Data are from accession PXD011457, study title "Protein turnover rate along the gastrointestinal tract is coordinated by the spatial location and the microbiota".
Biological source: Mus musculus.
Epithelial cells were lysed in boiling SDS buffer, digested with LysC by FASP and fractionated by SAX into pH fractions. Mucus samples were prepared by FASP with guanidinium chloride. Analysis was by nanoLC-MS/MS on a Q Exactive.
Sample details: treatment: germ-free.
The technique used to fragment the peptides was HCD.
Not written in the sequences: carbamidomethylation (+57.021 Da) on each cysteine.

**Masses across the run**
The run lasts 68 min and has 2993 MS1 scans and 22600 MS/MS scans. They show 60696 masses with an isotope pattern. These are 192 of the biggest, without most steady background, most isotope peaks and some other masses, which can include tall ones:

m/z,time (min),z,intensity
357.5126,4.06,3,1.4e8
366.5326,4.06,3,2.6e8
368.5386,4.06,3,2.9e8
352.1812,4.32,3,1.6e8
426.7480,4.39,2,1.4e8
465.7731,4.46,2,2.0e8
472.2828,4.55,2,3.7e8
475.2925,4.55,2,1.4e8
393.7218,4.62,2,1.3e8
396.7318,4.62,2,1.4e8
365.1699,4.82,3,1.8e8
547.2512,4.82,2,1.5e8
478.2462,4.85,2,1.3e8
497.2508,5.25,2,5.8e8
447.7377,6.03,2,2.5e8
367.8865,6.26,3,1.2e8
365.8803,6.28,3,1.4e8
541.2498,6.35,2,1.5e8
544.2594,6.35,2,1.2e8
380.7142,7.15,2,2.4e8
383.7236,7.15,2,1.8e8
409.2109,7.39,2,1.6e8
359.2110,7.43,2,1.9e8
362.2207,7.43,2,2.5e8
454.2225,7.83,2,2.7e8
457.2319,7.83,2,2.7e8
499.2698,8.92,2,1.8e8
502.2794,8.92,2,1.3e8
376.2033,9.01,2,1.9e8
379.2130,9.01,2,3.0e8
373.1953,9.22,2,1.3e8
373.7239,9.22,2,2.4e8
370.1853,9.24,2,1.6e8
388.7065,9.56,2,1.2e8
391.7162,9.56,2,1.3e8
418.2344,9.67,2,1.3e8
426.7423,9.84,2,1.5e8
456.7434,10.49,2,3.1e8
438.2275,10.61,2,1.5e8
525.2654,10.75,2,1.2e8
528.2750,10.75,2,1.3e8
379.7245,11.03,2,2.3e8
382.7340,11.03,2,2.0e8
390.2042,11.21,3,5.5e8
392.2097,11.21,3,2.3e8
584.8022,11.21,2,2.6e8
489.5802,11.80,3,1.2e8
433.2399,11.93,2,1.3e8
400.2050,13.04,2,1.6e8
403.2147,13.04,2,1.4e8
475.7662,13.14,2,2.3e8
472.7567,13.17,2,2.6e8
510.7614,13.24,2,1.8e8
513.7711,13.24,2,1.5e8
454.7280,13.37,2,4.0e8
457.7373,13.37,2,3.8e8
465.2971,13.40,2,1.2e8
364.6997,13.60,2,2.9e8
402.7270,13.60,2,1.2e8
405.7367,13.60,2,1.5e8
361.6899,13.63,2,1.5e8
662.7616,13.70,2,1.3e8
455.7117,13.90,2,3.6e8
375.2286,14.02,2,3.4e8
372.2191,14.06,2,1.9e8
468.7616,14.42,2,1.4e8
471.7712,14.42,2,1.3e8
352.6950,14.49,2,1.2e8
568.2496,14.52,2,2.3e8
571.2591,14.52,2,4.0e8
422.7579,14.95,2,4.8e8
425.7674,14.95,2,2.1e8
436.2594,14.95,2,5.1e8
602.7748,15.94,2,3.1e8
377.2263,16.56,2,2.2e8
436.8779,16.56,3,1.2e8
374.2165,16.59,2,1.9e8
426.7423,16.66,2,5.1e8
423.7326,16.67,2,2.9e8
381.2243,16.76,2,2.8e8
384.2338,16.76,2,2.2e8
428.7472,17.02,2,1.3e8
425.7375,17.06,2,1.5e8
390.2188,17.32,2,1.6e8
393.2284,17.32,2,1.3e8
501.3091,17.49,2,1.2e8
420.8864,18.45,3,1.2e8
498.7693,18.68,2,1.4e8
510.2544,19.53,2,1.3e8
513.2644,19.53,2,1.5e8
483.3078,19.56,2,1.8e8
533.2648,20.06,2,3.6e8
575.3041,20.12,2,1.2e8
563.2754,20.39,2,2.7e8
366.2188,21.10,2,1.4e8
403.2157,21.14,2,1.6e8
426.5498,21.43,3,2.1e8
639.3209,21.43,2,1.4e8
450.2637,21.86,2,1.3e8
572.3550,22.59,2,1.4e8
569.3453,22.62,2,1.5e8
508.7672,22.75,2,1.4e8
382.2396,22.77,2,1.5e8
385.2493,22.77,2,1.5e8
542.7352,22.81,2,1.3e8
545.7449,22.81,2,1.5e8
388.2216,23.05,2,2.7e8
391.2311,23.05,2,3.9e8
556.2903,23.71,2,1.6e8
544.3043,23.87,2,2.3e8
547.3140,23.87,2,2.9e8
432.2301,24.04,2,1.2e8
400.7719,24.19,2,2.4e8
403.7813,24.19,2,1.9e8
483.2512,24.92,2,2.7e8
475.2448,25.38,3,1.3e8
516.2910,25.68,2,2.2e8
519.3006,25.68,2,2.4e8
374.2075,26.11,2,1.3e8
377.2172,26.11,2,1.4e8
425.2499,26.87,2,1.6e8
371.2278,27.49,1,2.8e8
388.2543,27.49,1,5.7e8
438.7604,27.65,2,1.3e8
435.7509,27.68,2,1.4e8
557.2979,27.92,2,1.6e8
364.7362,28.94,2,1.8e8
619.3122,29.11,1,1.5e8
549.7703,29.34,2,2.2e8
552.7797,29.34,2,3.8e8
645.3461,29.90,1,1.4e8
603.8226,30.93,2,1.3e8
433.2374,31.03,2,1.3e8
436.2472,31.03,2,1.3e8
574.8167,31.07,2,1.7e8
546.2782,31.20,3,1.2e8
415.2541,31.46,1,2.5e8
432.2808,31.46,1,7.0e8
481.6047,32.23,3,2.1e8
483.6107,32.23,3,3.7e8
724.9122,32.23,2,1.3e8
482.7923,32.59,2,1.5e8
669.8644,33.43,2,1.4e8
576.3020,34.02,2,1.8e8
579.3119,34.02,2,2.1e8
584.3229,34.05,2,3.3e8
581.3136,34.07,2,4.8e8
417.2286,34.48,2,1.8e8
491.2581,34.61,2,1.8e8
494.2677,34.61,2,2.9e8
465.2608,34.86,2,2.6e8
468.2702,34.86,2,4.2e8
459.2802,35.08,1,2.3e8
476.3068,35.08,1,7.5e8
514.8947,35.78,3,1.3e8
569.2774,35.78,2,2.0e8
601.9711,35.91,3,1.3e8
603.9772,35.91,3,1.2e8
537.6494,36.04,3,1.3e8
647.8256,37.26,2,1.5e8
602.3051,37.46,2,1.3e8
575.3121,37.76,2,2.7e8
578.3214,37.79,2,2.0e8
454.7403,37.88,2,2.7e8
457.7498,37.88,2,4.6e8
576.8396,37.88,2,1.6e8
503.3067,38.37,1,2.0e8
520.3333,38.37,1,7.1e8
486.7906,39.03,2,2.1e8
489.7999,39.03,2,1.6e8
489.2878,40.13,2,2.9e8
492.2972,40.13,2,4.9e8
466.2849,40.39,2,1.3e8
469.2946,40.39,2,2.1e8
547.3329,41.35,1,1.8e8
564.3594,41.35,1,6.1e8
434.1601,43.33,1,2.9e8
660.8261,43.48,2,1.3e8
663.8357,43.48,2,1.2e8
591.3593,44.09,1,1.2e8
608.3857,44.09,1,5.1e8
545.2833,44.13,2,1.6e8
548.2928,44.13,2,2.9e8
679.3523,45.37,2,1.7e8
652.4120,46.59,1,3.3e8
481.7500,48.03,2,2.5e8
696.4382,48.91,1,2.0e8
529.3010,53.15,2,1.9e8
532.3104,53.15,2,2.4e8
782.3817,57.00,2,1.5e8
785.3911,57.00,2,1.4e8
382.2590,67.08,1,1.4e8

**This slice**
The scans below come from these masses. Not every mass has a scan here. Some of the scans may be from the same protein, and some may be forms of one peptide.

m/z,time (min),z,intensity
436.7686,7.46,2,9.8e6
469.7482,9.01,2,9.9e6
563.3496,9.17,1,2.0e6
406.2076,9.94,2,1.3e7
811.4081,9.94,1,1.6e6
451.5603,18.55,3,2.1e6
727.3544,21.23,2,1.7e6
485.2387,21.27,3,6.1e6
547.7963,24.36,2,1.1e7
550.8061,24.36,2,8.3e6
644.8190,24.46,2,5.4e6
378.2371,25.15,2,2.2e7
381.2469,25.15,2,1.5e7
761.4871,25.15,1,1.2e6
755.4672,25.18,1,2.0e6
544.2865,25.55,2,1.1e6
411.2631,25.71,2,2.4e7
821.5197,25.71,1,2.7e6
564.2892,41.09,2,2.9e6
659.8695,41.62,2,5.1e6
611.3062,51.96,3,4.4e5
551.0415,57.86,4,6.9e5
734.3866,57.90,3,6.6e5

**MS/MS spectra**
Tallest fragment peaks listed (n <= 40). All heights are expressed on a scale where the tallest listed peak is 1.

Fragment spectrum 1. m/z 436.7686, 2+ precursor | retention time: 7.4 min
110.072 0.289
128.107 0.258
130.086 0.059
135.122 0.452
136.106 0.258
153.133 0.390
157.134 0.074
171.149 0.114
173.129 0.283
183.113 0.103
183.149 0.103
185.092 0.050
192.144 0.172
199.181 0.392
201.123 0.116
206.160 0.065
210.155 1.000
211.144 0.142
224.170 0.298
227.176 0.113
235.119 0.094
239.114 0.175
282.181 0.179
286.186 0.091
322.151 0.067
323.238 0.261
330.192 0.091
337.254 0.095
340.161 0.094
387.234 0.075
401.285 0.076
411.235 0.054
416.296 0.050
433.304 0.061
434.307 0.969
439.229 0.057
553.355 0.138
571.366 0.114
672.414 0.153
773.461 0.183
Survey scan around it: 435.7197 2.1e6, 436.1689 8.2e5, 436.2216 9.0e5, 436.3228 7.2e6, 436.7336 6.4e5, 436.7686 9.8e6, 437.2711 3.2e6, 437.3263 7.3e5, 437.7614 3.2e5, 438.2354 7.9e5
Annotation: 434.307 is y4, 135.122 is y1-H2O, 153.133 is y1, 224.170 is y2, 110.072 is Imm-H, 173.129 is a2, 136.106 is y1-NH3, 773.461 is y7, 282.181 is internal PLA, 239.114 is internal TH, 672.414 is y6, 211.144 is internal PL, 201.123 is b2, 571.366 is y5, 183.113 is b2-H2O, 183.149 is internal PL-CO, 337.254 is y3, 340.161 is internal TTH, 235.119 is internal HP, 286.186 is y5++, 387.234 is y7++, 322.151 is internal TTH-H2O, 206.160 is y2-H2O, 439.229 is b4, 411.235 is a4, 416.296 is y4-H2O
Rank 1: VTTHPLAK(+6.02) (99%)
Protein: Parkinson disease protein 7 homolog (Park7, Q99LX0)

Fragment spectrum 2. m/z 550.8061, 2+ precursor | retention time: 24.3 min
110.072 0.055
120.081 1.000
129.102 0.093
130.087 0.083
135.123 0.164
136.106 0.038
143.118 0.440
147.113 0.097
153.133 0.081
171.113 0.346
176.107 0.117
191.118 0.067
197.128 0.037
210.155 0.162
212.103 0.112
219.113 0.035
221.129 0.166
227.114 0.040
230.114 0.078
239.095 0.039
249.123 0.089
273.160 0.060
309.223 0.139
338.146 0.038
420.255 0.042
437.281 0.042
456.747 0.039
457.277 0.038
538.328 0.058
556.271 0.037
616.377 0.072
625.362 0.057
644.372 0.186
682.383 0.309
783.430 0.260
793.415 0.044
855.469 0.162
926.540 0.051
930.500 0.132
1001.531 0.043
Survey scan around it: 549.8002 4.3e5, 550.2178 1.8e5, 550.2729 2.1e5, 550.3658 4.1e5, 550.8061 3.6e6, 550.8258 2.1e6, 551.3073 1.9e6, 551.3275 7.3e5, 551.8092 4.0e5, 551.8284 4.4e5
Annotation: 120.081 is Imm-F, 143.118 is a2, 171.113 is b2, 682.383 is y7, 783.430 is y8, 221.129 is internal FT-CO, 135.123 is y1-H2O, 210.155 is y2, 309.223 is y3, 930.500 is y9, 212.103 is internal TQ-H2O, 249.123 is internal FT, 153.133 is y1, 230.114 is internal TQ, 191.118 is internal AF-CO, 538.328 is y5, 625.362 is y6, 1001.531 is y10, 437.281 is y4, 420.255 is y4-NH3, 456.747 is y9-H2O++, 136.106 is y1-NH3, 219.113 is internal AF
Rank 1: VAFTGSTQVGK(+6.02) (99%)
Protein: Aldehyde dehydrogenase 1A1 (Aldh1a1, P24549)

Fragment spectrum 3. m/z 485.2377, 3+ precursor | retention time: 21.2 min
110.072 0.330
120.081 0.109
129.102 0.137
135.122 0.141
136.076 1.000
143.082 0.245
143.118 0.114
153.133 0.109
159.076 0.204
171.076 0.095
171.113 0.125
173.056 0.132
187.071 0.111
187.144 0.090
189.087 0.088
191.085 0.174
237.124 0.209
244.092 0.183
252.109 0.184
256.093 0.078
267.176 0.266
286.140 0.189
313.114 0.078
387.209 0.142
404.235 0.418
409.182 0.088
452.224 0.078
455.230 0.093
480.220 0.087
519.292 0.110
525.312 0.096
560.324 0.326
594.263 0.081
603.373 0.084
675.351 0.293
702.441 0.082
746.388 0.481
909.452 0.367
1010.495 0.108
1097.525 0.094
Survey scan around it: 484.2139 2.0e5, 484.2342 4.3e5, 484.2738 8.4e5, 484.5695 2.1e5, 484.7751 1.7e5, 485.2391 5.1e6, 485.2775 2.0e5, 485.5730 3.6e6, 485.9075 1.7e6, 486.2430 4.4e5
Annotation: 136.076 is Imm-Y, 746.388 is y7, 404.235 is y3, 909.452 is y8, 110.072 is Imm-H, 560.324 is y5, 675.351 is y6, 267.176 is y2, 159.076 is internal AS, 286.140 is b3, 252.109 is internal HN, 244.092 is internal GDA, 387.209 is y3-NH3, 135.122 is y1-H2O, 173.056 is internal GD, 171.113 is b2, 143.118 is a2, 187.071 is internal DA, 153.133 is y1, 1010.495 is y9, 171.076 is internal ST-H2O, 1097.525 is y10, 455.230 is y8++, 189.087 is internal ST, 409.182 is internal DGVH
Rank 1: LGDASTYADGVHNK(+6.02) (99%)
Protein: Apolipoprotein A-IV (Apoa4, P06728)

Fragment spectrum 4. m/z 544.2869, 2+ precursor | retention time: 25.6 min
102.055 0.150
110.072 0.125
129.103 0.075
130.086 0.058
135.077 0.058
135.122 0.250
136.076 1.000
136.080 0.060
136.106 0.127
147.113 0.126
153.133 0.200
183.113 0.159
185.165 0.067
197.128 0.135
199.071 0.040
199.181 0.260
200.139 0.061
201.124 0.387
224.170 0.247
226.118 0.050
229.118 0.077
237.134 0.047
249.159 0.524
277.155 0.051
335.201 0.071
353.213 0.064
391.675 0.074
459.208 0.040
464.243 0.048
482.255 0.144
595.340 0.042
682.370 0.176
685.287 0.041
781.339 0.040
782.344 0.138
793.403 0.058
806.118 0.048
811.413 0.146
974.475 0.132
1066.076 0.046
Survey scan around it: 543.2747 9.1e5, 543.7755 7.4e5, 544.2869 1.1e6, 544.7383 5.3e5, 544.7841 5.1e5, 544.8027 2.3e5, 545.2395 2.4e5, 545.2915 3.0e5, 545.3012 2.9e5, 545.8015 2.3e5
Annotation: 136.076 is Imm-Y, 249.159 is a2, 201.124 is internal SI, 135.122 is y1-H2O, 224.170 is y2, 153.133 is y1, 682.370 is y6, 183.113 is internal SI-H2O, 102.055 is Imm-E, 811.413 is y7, 482.255 is y4, 974.475 is y8, 136.106 is y1-NH3, 335.201 is y3-H2O, 353.213 is y3, 793.403 is y7-H2O, 277.155 is b2, 464.243 is y4-H2O, 595.340 is y5, 459.208 is internal ESIE
Rank 1: IYESIEEAK(+6.02) (99%)
Protein: Rho-associated protein kinase 2 (Rock2, P70336)

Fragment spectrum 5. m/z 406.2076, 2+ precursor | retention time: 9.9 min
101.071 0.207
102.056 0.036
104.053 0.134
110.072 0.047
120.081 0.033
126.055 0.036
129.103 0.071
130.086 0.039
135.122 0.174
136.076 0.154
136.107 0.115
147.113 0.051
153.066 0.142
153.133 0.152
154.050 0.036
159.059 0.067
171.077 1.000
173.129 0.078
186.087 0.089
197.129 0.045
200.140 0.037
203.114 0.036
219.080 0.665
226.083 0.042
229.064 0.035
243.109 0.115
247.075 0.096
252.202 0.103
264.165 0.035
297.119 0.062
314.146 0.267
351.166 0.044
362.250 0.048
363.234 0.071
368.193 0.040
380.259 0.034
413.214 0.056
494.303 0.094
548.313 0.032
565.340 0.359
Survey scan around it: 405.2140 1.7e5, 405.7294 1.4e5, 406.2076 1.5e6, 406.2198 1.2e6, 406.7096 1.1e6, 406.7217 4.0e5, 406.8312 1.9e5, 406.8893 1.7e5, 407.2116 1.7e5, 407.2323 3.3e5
Annotation: 219.080 is a2, 565.340 is y5, 314.146 is internal ANQ, 101.071 is Imm-Q, 135.122 is y1-H2O, 153.133 is y1, 104.053 is Imm-M, 136.107 is y1-NH3, 252.202 is y2, 247.075 is b2, 494.303 is y4, 363.234 is y3-NH3, 413.214 is internal ANQV, 362.250 is y3-H2O, 229.064 is b2-H2O, 380.259 is y3, 548.313 is y5-NH3
Rank 1: DMANQVK(+6.02) (99%)
Protein: Parkinson disease protein 7 homolog (Park7, Q99LX0)

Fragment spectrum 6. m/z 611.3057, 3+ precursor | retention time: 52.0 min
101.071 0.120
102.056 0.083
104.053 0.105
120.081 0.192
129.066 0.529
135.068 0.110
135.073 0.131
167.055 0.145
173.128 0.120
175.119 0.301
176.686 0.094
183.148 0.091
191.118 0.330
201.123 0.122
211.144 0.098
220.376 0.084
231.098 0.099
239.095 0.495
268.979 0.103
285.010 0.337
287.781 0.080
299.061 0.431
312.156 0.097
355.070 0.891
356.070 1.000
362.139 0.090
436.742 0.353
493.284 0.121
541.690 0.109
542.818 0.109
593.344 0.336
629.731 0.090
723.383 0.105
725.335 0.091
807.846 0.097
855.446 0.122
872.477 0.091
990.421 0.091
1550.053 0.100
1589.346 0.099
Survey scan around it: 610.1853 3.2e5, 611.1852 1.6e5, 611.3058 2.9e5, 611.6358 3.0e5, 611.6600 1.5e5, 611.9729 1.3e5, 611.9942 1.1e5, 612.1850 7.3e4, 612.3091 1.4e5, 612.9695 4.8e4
Annotation: 129.066 is b2, 436.742 is y7++, 593.344 is y10++, 175.119 is y1, 855.446 is y7-NH3, 493.284 is y8++, 101.071 is a2, 542.818 is y9++, 723.383 is y12++, 104.053 is Imm-M, 312.156 is internal PVD, 872.477 is y7, 362.139 is internal MET, 102.056 is Imm-E
Rank 1: GAEEMETVIPVDVMRR (90%)
Protein: Parkinson disease protein 7 homolog (Park7, Q99LX0)

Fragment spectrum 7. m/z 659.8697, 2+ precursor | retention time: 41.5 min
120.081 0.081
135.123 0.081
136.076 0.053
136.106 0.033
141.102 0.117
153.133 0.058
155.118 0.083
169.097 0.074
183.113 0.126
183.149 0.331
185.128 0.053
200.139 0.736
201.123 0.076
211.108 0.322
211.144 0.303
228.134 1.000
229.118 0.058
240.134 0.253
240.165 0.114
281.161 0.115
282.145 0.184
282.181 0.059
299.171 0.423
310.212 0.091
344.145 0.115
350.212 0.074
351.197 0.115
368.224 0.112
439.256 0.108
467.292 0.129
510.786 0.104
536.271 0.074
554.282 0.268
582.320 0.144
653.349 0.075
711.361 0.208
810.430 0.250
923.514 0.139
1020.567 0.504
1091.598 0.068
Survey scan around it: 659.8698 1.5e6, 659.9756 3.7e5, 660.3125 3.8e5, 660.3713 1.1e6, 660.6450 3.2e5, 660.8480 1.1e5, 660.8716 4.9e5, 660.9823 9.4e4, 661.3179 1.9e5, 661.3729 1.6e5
Annotation: 228.134 is b2, 200.139 is a2, 1020.567 is y9, 299.171 is b3, 183.149 is internal PL-CO, 211.108 is b2-NH3, 211.144 is internal PL, 554.282 is internal PLVED, 810.430 is y7, 711.361 is y6, 282.145 is b3-NH3, 582.320 is y5, 923.514 is y8, 467.292 is y4, 141.102 is internal AP-CO, 281.161 is b3-H2O, 351.197 is y3-NH3, 344.145 is internal VED, 240.165 is y2, 368.224 is y3, 439.256 is internal PLVE, 510.786 is y9++, 310.212 is internal PLV, 135.123 is y1-H2O, 201.123 is internal VE-CO, 653.349 is internal PLVEDV, 350.212 is y3-H2O, 169.097 is internal AP, 1091.598 is y10, 282.181 is internal LAP, 153.133 is y1, 229.118 is internal VE, 185.128 is internal LA, 136.106 is y1-NH3
Rank 1: NLAPLVEDVQSK(+6.02) (99%)
Protein: Apolipoprotein A-IV (Apoa4, P06728)

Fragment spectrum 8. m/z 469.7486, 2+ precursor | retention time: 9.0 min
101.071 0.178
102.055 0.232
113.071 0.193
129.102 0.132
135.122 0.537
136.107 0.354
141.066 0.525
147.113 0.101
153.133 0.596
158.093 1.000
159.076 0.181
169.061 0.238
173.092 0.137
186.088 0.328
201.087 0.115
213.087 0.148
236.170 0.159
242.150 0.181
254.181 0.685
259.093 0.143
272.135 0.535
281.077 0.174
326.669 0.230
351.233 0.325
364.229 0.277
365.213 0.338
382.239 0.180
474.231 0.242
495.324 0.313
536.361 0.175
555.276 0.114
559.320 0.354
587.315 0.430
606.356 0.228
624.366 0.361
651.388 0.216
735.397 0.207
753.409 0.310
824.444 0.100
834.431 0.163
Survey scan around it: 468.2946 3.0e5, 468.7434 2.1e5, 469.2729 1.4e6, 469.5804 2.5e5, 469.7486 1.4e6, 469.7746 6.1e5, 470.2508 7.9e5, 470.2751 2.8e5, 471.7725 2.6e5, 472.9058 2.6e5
Annotation: 158.093 is a2, 254.181 is y2, 153.133 is y1, 135.122 is y1-H2O, 624.366 is y5, 136.107 is y1-NH3, 365.213 is y3-NH3, 186.088 is b2, 495.324 is y4, 753.409 is y6, 364.229 is y3-H2O, 169.061 is b2-NH3, 102.055 is Imm-E, 606.356 is y5-H2O, 735.397 is y6-H2O, 242.150 is internal LQ, 382.239 is y3, 101.071 is Imm-Q, 236.170 is y2-H2O, 259.093 is internal EE, 173.092 is internal AE-CO, 201.087 is internal AE, 824.444 is y7
Rank 1: NAEELQTK(+6.02) (99%)
Protein: Apolipoprotein A-IV (Apoa4, P06728)

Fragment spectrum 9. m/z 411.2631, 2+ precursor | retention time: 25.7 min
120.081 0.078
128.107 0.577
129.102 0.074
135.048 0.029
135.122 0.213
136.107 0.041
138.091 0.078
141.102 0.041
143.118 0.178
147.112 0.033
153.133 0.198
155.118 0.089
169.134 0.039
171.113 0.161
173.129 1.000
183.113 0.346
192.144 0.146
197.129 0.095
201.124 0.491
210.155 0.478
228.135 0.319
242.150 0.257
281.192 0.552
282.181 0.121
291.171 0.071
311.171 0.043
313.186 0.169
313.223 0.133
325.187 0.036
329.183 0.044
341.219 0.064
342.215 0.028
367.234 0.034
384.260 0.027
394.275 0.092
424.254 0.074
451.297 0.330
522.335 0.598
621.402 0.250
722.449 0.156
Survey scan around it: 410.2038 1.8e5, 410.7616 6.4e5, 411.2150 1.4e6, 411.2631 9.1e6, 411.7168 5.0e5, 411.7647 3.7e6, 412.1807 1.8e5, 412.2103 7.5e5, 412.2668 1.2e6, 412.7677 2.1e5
Annotation: 173.129 is a2, 522.335 is y6, 281.192 is y3, 201.124 is b2, 210.155 is y2, 183.113 is b2-H2O, 451.297 is y5, 228.135 is internal VAG, 242.150 is internal AGL, 621.402 is y7, 135.122 is y1-H2O, 153.133 is y1, 143.118 is internal VA-CO, 313.186 is internal AGLA, 171.113 is internal VA, 722.449 is y8, 192.144 is y2-H2O, 282.181 is b3-H2O, 394.275 is y4, 341.219 is internal VAGL, 329.183 is internal TVAG, 136.107 is y1-NH3
Rank 1: VTVAGLAGK(+6.02) (99%)
Protein: Parkinson disease protein 7 homolog (Park7, Q99LX0)

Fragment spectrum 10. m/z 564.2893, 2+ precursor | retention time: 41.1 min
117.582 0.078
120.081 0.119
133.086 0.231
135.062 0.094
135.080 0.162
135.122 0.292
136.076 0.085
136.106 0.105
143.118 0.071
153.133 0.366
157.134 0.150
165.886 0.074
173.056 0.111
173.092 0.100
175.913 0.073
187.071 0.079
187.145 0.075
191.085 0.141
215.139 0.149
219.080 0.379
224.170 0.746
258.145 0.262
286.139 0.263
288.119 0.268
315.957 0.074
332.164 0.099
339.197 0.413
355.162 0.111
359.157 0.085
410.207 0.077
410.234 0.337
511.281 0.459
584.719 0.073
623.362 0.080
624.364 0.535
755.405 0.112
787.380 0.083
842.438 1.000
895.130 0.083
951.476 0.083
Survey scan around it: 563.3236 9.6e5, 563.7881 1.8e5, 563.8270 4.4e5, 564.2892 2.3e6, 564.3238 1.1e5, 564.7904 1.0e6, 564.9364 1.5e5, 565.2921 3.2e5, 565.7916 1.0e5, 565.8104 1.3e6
Annotation: 842.438 is y8, 224.170 is y2, 624.364 is y6, 511.281 is y5, 339.197 is y3, 219.080 is internal SM, 153.133 is y1, 410.234 is y4, 135.122 is y1-H2O, 288.119 is internal TAD, 286.139 is b3, 258.145 is a3, 215.139 is internal LT, 191.085 is internal SM-CO, 755.405 is y7, 355.162 is b4-H2O, 173.056 is b2, 136.106 is y1-NH3, 173.092 is internal TA, 332.164 is internal ISM, 359.157 is internal TADA, 187.071 is internal AD, 187.145 is internal LT-CO
Rank 1: DGISMLTADAK(+6.02) (99%)
Protein: Junctional adhesion molecule A (F11r, O88792)

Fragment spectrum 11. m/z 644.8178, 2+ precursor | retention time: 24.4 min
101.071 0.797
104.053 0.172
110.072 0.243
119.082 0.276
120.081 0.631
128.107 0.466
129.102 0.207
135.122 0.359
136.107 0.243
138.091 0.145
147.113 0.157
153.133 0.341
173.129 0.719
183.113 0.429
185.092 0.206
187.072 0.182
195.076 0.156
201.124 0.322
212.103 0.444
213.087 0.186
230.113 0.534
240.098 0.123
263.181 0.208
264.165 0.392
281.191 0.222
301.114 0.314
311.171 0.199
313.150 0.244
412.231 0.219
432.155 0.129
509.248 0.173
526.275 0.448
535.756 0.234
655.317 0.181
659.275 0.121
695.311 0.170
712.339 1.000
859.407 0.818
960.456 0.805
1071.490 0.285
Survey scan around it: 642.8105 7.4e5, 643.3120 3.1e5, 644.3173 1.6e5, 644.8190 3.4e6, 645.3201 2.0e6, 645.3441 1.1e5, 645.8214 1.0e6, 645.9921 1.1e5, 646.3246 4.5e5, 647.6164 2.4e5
Annotation: 712.339 is y6, 859.407 is y7, 960.456 is y8, 101.071 is Imm-Q, 173.129 is a2, 120.081 is Imm-F, 230.113 is internal TQ, 526.275 is y4, 212.103 is internal TQ-H2O, 183.113 is b2-H2O, 264.165 is y2-NH3, 135.122 is y1-H2O, 153.133 is y1, 201.124 is b2, 301.114 is internal GEN, 1071.490 is y9-NH3, 136.107 is y1-NH3, 535.756 is y9-H2O++, 281.191 is y2, 412.231 is y3, 263.181 is y2-H2O, 311.171 is b3-H2O, 187.072 is internal GE, 655.317 is y5, 509.248 is y4-NH3, 104.053 is Imm-M, 695.311 is y6-NH3, 432.155 is internal GENM
Rank 1: VTQTFGENMQK(+6.02) (99%)
Protein: Apolipoprotein A-IV (Apoa4, P06728)

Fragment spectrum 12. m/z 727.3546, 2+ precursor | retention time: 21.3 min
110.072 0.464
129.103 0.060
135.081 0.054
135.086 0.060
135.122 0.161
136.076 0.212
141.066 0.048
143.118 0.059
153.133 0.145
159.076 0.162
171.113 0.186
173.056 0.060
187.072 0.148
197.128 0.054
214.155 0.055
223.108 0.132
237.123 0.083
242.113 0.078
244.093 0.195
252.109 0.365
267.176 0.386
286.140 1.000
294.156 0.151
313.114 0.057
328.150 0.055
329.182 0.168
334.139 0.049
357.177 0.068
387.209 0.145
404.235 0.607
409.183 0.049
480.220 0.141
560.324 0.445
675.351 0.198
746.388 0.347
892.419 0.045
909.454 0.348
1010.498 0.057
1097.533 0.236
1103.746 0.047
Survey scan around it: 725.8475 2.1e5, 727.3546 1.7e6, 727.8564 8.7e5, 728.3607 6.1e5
Same neutral mass as scan 3, in a different charge state and at about the same time. The peaks in common include scan 3's y2, y3, y5, y6, y7, y8, y9 and y10.
Annotation: 286.140 is b3, 404.235 is y3, 110.072 is Imm-H, 560.324 is y5, 267.176 is y2, 252.109 is internal HN, 909.454 is y8, 746.388 is y7, 1097.533 is y10, 136.076 is Imm-Y, 675.351 is y6, 244.093 is internal GDA, 171.113 is b2, 329.182 is a4, 159.076 is internal AS, 135.122 is y1-H2O, 294.156 is internal GVH, 187.072 is internal DA, 153.133 is y1, 387.209 is y3-NH3, 357.177 is b4, 173.056 is internal GD, 143.118 is a2, 1010.498 is y9, 409.183 is internal DGVH, 141.066 is internal AS-H2O, 892.419 is y8-NH3
Rank 1: LGDASTYADGVHNK(+6.02) (99%)
Protein: Apolipoprotein A-IV (Apoa4, P06728)

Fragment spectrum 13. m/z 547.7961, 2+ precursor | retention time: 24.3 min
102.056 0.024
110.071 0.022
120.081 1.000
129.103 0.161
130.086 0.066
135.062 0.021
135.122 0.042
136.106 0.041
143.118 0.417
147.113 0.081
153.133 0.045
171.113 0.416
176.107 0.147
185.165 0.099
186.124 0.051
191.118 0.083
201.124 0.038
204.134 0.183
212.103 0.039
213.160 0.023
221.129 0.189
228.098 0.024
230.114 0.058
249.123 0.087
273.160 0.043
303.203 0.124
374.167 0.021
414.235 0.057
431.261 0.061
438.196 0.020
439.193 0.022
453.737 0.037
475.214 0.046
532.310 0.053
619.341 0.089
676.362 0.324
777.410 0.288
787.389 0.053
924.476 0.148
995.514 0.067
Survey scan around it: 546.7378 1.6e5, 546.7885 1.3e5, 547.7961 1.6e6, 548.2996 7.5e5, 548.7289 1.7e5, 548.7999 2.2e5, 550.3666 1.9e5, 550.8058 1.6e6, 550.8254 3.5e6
Relative to scan 2, this peptide measures about 6.02 Da lighter. Recurring here: that scan's b2. Shifted by that mass: scan 2's y1 to 147.113, y2 to 204.134, y3 to 303.203, y4 to 431.261, y5 to 532.310.
Annotation: 120.081 is Imm-F, 143.118 is a2, 171.113 is b2, 676.362 is y7, 777.410 is y8, 221.129 is internal FT-CO, 204.134 is y2, 129.103 is y1-H2O, 924.476 is y9, 303.203 is y3, 619.341 is y6, 249.123 is internal FT, 147.113 is y1, 995.514 is y10, 130.086 is y1-NH3, 431.261 is y4, 230.114 is internal TQ, 414.235 is y4-NH3, 532.310 is y5, 186.124 is y2-H2O, 212.103 is internal TQ-H2O, 453.737 is y9-H2O++, 374.167 is internal GSTQ
Rank 1: VAFTGSTQVGK (99%)
Protein: Aldehyde dehydrogenase 1A1 (Aldh1a1, P24549)

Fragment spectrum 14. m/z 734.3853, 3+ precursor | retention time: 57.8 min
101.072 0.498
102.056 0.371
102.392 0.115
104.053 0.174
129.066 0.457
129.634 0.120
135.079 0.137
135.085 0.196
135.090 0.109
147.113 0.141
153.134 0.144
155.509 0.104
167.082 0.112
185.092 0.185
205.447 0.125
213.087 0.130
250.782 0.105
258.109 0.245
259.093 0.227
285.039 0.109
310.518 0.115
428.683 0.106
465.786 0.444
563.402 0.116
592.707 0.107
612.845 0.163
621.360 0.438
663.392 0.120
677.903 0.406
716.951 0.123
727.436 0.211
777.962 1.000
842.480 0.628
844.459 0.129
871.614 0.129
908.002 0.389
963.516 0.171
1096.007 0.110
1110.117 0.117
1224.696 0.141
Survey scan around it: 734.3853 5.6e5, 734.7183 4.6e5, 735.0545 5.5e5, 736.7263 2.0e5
Against scan 6, the neutral mass is about 369.24 Da heavier. Recurring here: scan 6's b2. Moved by the same mass, divided by the ion's charge: that scan's y7++ to 621.360 (y11++ here), y8++ to 677.903 (y12++ here), y9++ to 727.436 (y13++ here), y10++ to 777.962 (y14++ here), y12++ to 908.002 (y16++ here).
Annotation: 777.962 is y14++, 842.480 is y15++, 101.072 is a2, 129.066 is b2, 465.786 is y8++, 621.360 is y11++, 677.903 is y12++, 908.002 is y16++, 102.056 is Imm-E, 258.109 is b3, 259.093 is internal EE, 727.436 is y13++, 104.053 is Imm-M, 963.516 is y17-H2O++, 612.845 is y11-NH3++, 147.113 is y1, 1224.696 is y11-NH3
Rank 1: GAEEMETVIPVDVMRRAGIK (99%)
Protein: Parkinson disease protein 7 homolog (Park7, Q99LX0)

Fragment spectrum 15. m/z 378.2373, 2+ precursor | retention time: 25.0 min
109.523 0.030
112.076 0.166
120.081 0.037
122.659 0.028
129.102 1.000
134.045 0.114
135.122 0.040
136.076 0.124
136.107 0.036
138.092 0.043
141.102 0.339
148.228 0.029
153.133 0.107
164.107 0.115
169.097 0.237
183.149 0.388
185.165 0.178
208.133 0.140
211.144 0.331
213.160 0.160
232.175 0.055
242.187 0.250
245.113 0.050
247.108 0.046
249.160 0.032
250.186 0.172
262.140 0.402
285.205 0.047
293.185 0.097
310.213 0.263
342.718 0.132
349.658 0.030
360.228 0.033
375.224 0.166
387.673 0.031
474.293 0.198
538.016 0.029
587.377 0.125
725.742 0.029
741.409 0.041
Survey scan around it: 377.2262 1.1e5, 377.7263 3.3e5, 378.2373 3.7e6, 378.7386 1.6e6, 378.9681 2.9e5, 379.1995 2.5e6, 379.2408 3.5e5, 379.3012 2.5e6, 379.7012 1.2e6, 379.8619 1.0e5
Annotation: 262.140 is y2, 141.102 is a2, 310.213 is internal PLV, 169.097 is b2, 474.293 is y4, 375.224 is y3, 342.718 is y6++, 587.377 is y5, 134.045 is y1, 245.113 is y2-NH3
Rank 1: APLVLKD (99%)
Protein: Parkinson disease protein 7 homolog (Park7, Q99LX0)

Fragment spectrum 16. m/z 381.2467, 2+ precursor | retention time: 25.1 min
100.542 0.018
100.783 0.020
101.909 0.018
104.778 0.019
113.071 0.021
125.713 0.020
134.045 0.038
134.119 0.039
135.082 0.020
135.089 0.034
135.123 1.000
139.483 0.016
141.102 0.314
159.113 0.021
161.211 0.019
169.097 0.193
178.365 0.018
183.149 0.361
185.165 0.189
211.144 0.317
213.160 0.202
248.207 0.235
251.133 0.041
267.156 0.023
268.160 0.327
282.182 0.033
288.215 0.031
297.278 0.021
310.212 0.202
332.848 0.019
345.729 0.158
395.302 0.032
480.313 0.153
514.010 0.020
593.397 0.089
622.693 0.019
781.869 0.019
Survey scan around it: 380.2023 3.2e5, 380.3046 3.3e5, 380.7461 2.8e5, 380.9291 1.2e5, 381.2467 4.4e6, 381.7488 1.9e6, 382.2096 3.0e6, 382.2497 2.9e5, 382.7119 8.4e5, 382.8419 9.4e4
Relative to scan 15, the neutral mass is about 6.02 Da heavier. Recurring here: scan 15's b2 and y1. Moved by the same mass, divided by the ion's charge: scan 15's y2 to 268.160, y4 to 480.313, y5 to 593.397, y6++ to 345.729.
Annotation: 268.160 is y2, 141.102 is a2, 310.212 is internal PLV, 169.097 is b2, 345.729 is y6++, 480.313 is y4, 593.397 is y5, 251.133 is y2-NH3, 134.045 is y1, 282.182 is b3
Rank 1: APLVLK(+6.02)D (99%)
Protein: Parkinson disease protein 7 homolog (Park7, Q99LX0)

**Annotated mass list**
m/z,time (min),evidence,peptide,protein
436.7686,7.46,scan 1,VTTHPLAK(+6.02),Park7
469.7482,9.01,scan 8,NAEELQTK(+6.02),Apoa4
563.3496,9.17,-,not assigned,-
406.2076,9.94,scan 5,DMANQVK(+6.02),Park7
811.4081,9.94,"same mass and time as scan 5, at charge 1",DMANQVK(+6.02),Park7
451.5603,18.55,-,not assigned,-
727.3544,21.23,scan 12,LGDASTYADGVHNK(+6.02),Apoa4
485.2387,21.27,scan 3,LGDASTYADGVHNK(+6.02),Apoa4
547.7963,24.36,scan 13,VAFTGSTQVGK,Aldh1a1
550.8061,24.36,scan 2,VAFTGSTQVGK(+6.02),Aldh1a1
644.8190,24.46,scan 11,VTQTFGENMQK(+6.02),Apoa4
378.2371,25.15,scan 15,APLVLKD,Park7
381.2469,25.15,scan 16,APLVLK(+6.02)D,Park7
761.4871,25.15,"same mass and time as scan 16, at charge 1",APLVLK(+6.02)D,Park7
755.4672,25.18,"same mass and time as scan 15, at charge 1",APLVLKD,Park7
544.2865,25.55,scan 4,IYESIEEAK(+6.02),Rock2
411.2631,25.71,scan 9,VTVAGLAGK(+6.02),Park7
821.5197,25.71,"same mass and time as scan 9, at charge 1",VTVAGLAGK(+6.02),Park7
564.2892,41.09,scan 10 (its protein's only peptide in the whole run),DGISMLTADAK(+6.02),F11r (rests on one peptide)
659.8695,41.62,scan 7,NLAPLVEDVQSK(+6.02),Apoa4
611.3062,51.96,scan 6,GAEEMETVIPVDVMRR,Park7
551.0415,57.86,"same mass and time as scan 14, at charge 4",GAEEMETVIPVDVMRRAGIK,Park7
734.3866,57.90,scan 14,GAEEMETVIPVDVMRRAGIK,Park7

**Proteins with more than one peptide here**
- Scans 1, 5, 6, 9, 14, 15 and 16: 6 peptides of Parkinson disease protein 7 homolog (Park7, Q99LX0). These scans cover residues 13-41, 123-130 and 176-189 of its 189 residues.
- Scans 3, 7, 8, 11 and 12: 4 peptides of Apolipoprotein A-IV (Apoa4, P06728). These scans cover residues 66-79, 120-130, 248-255 and 266-277 of its 395 residues.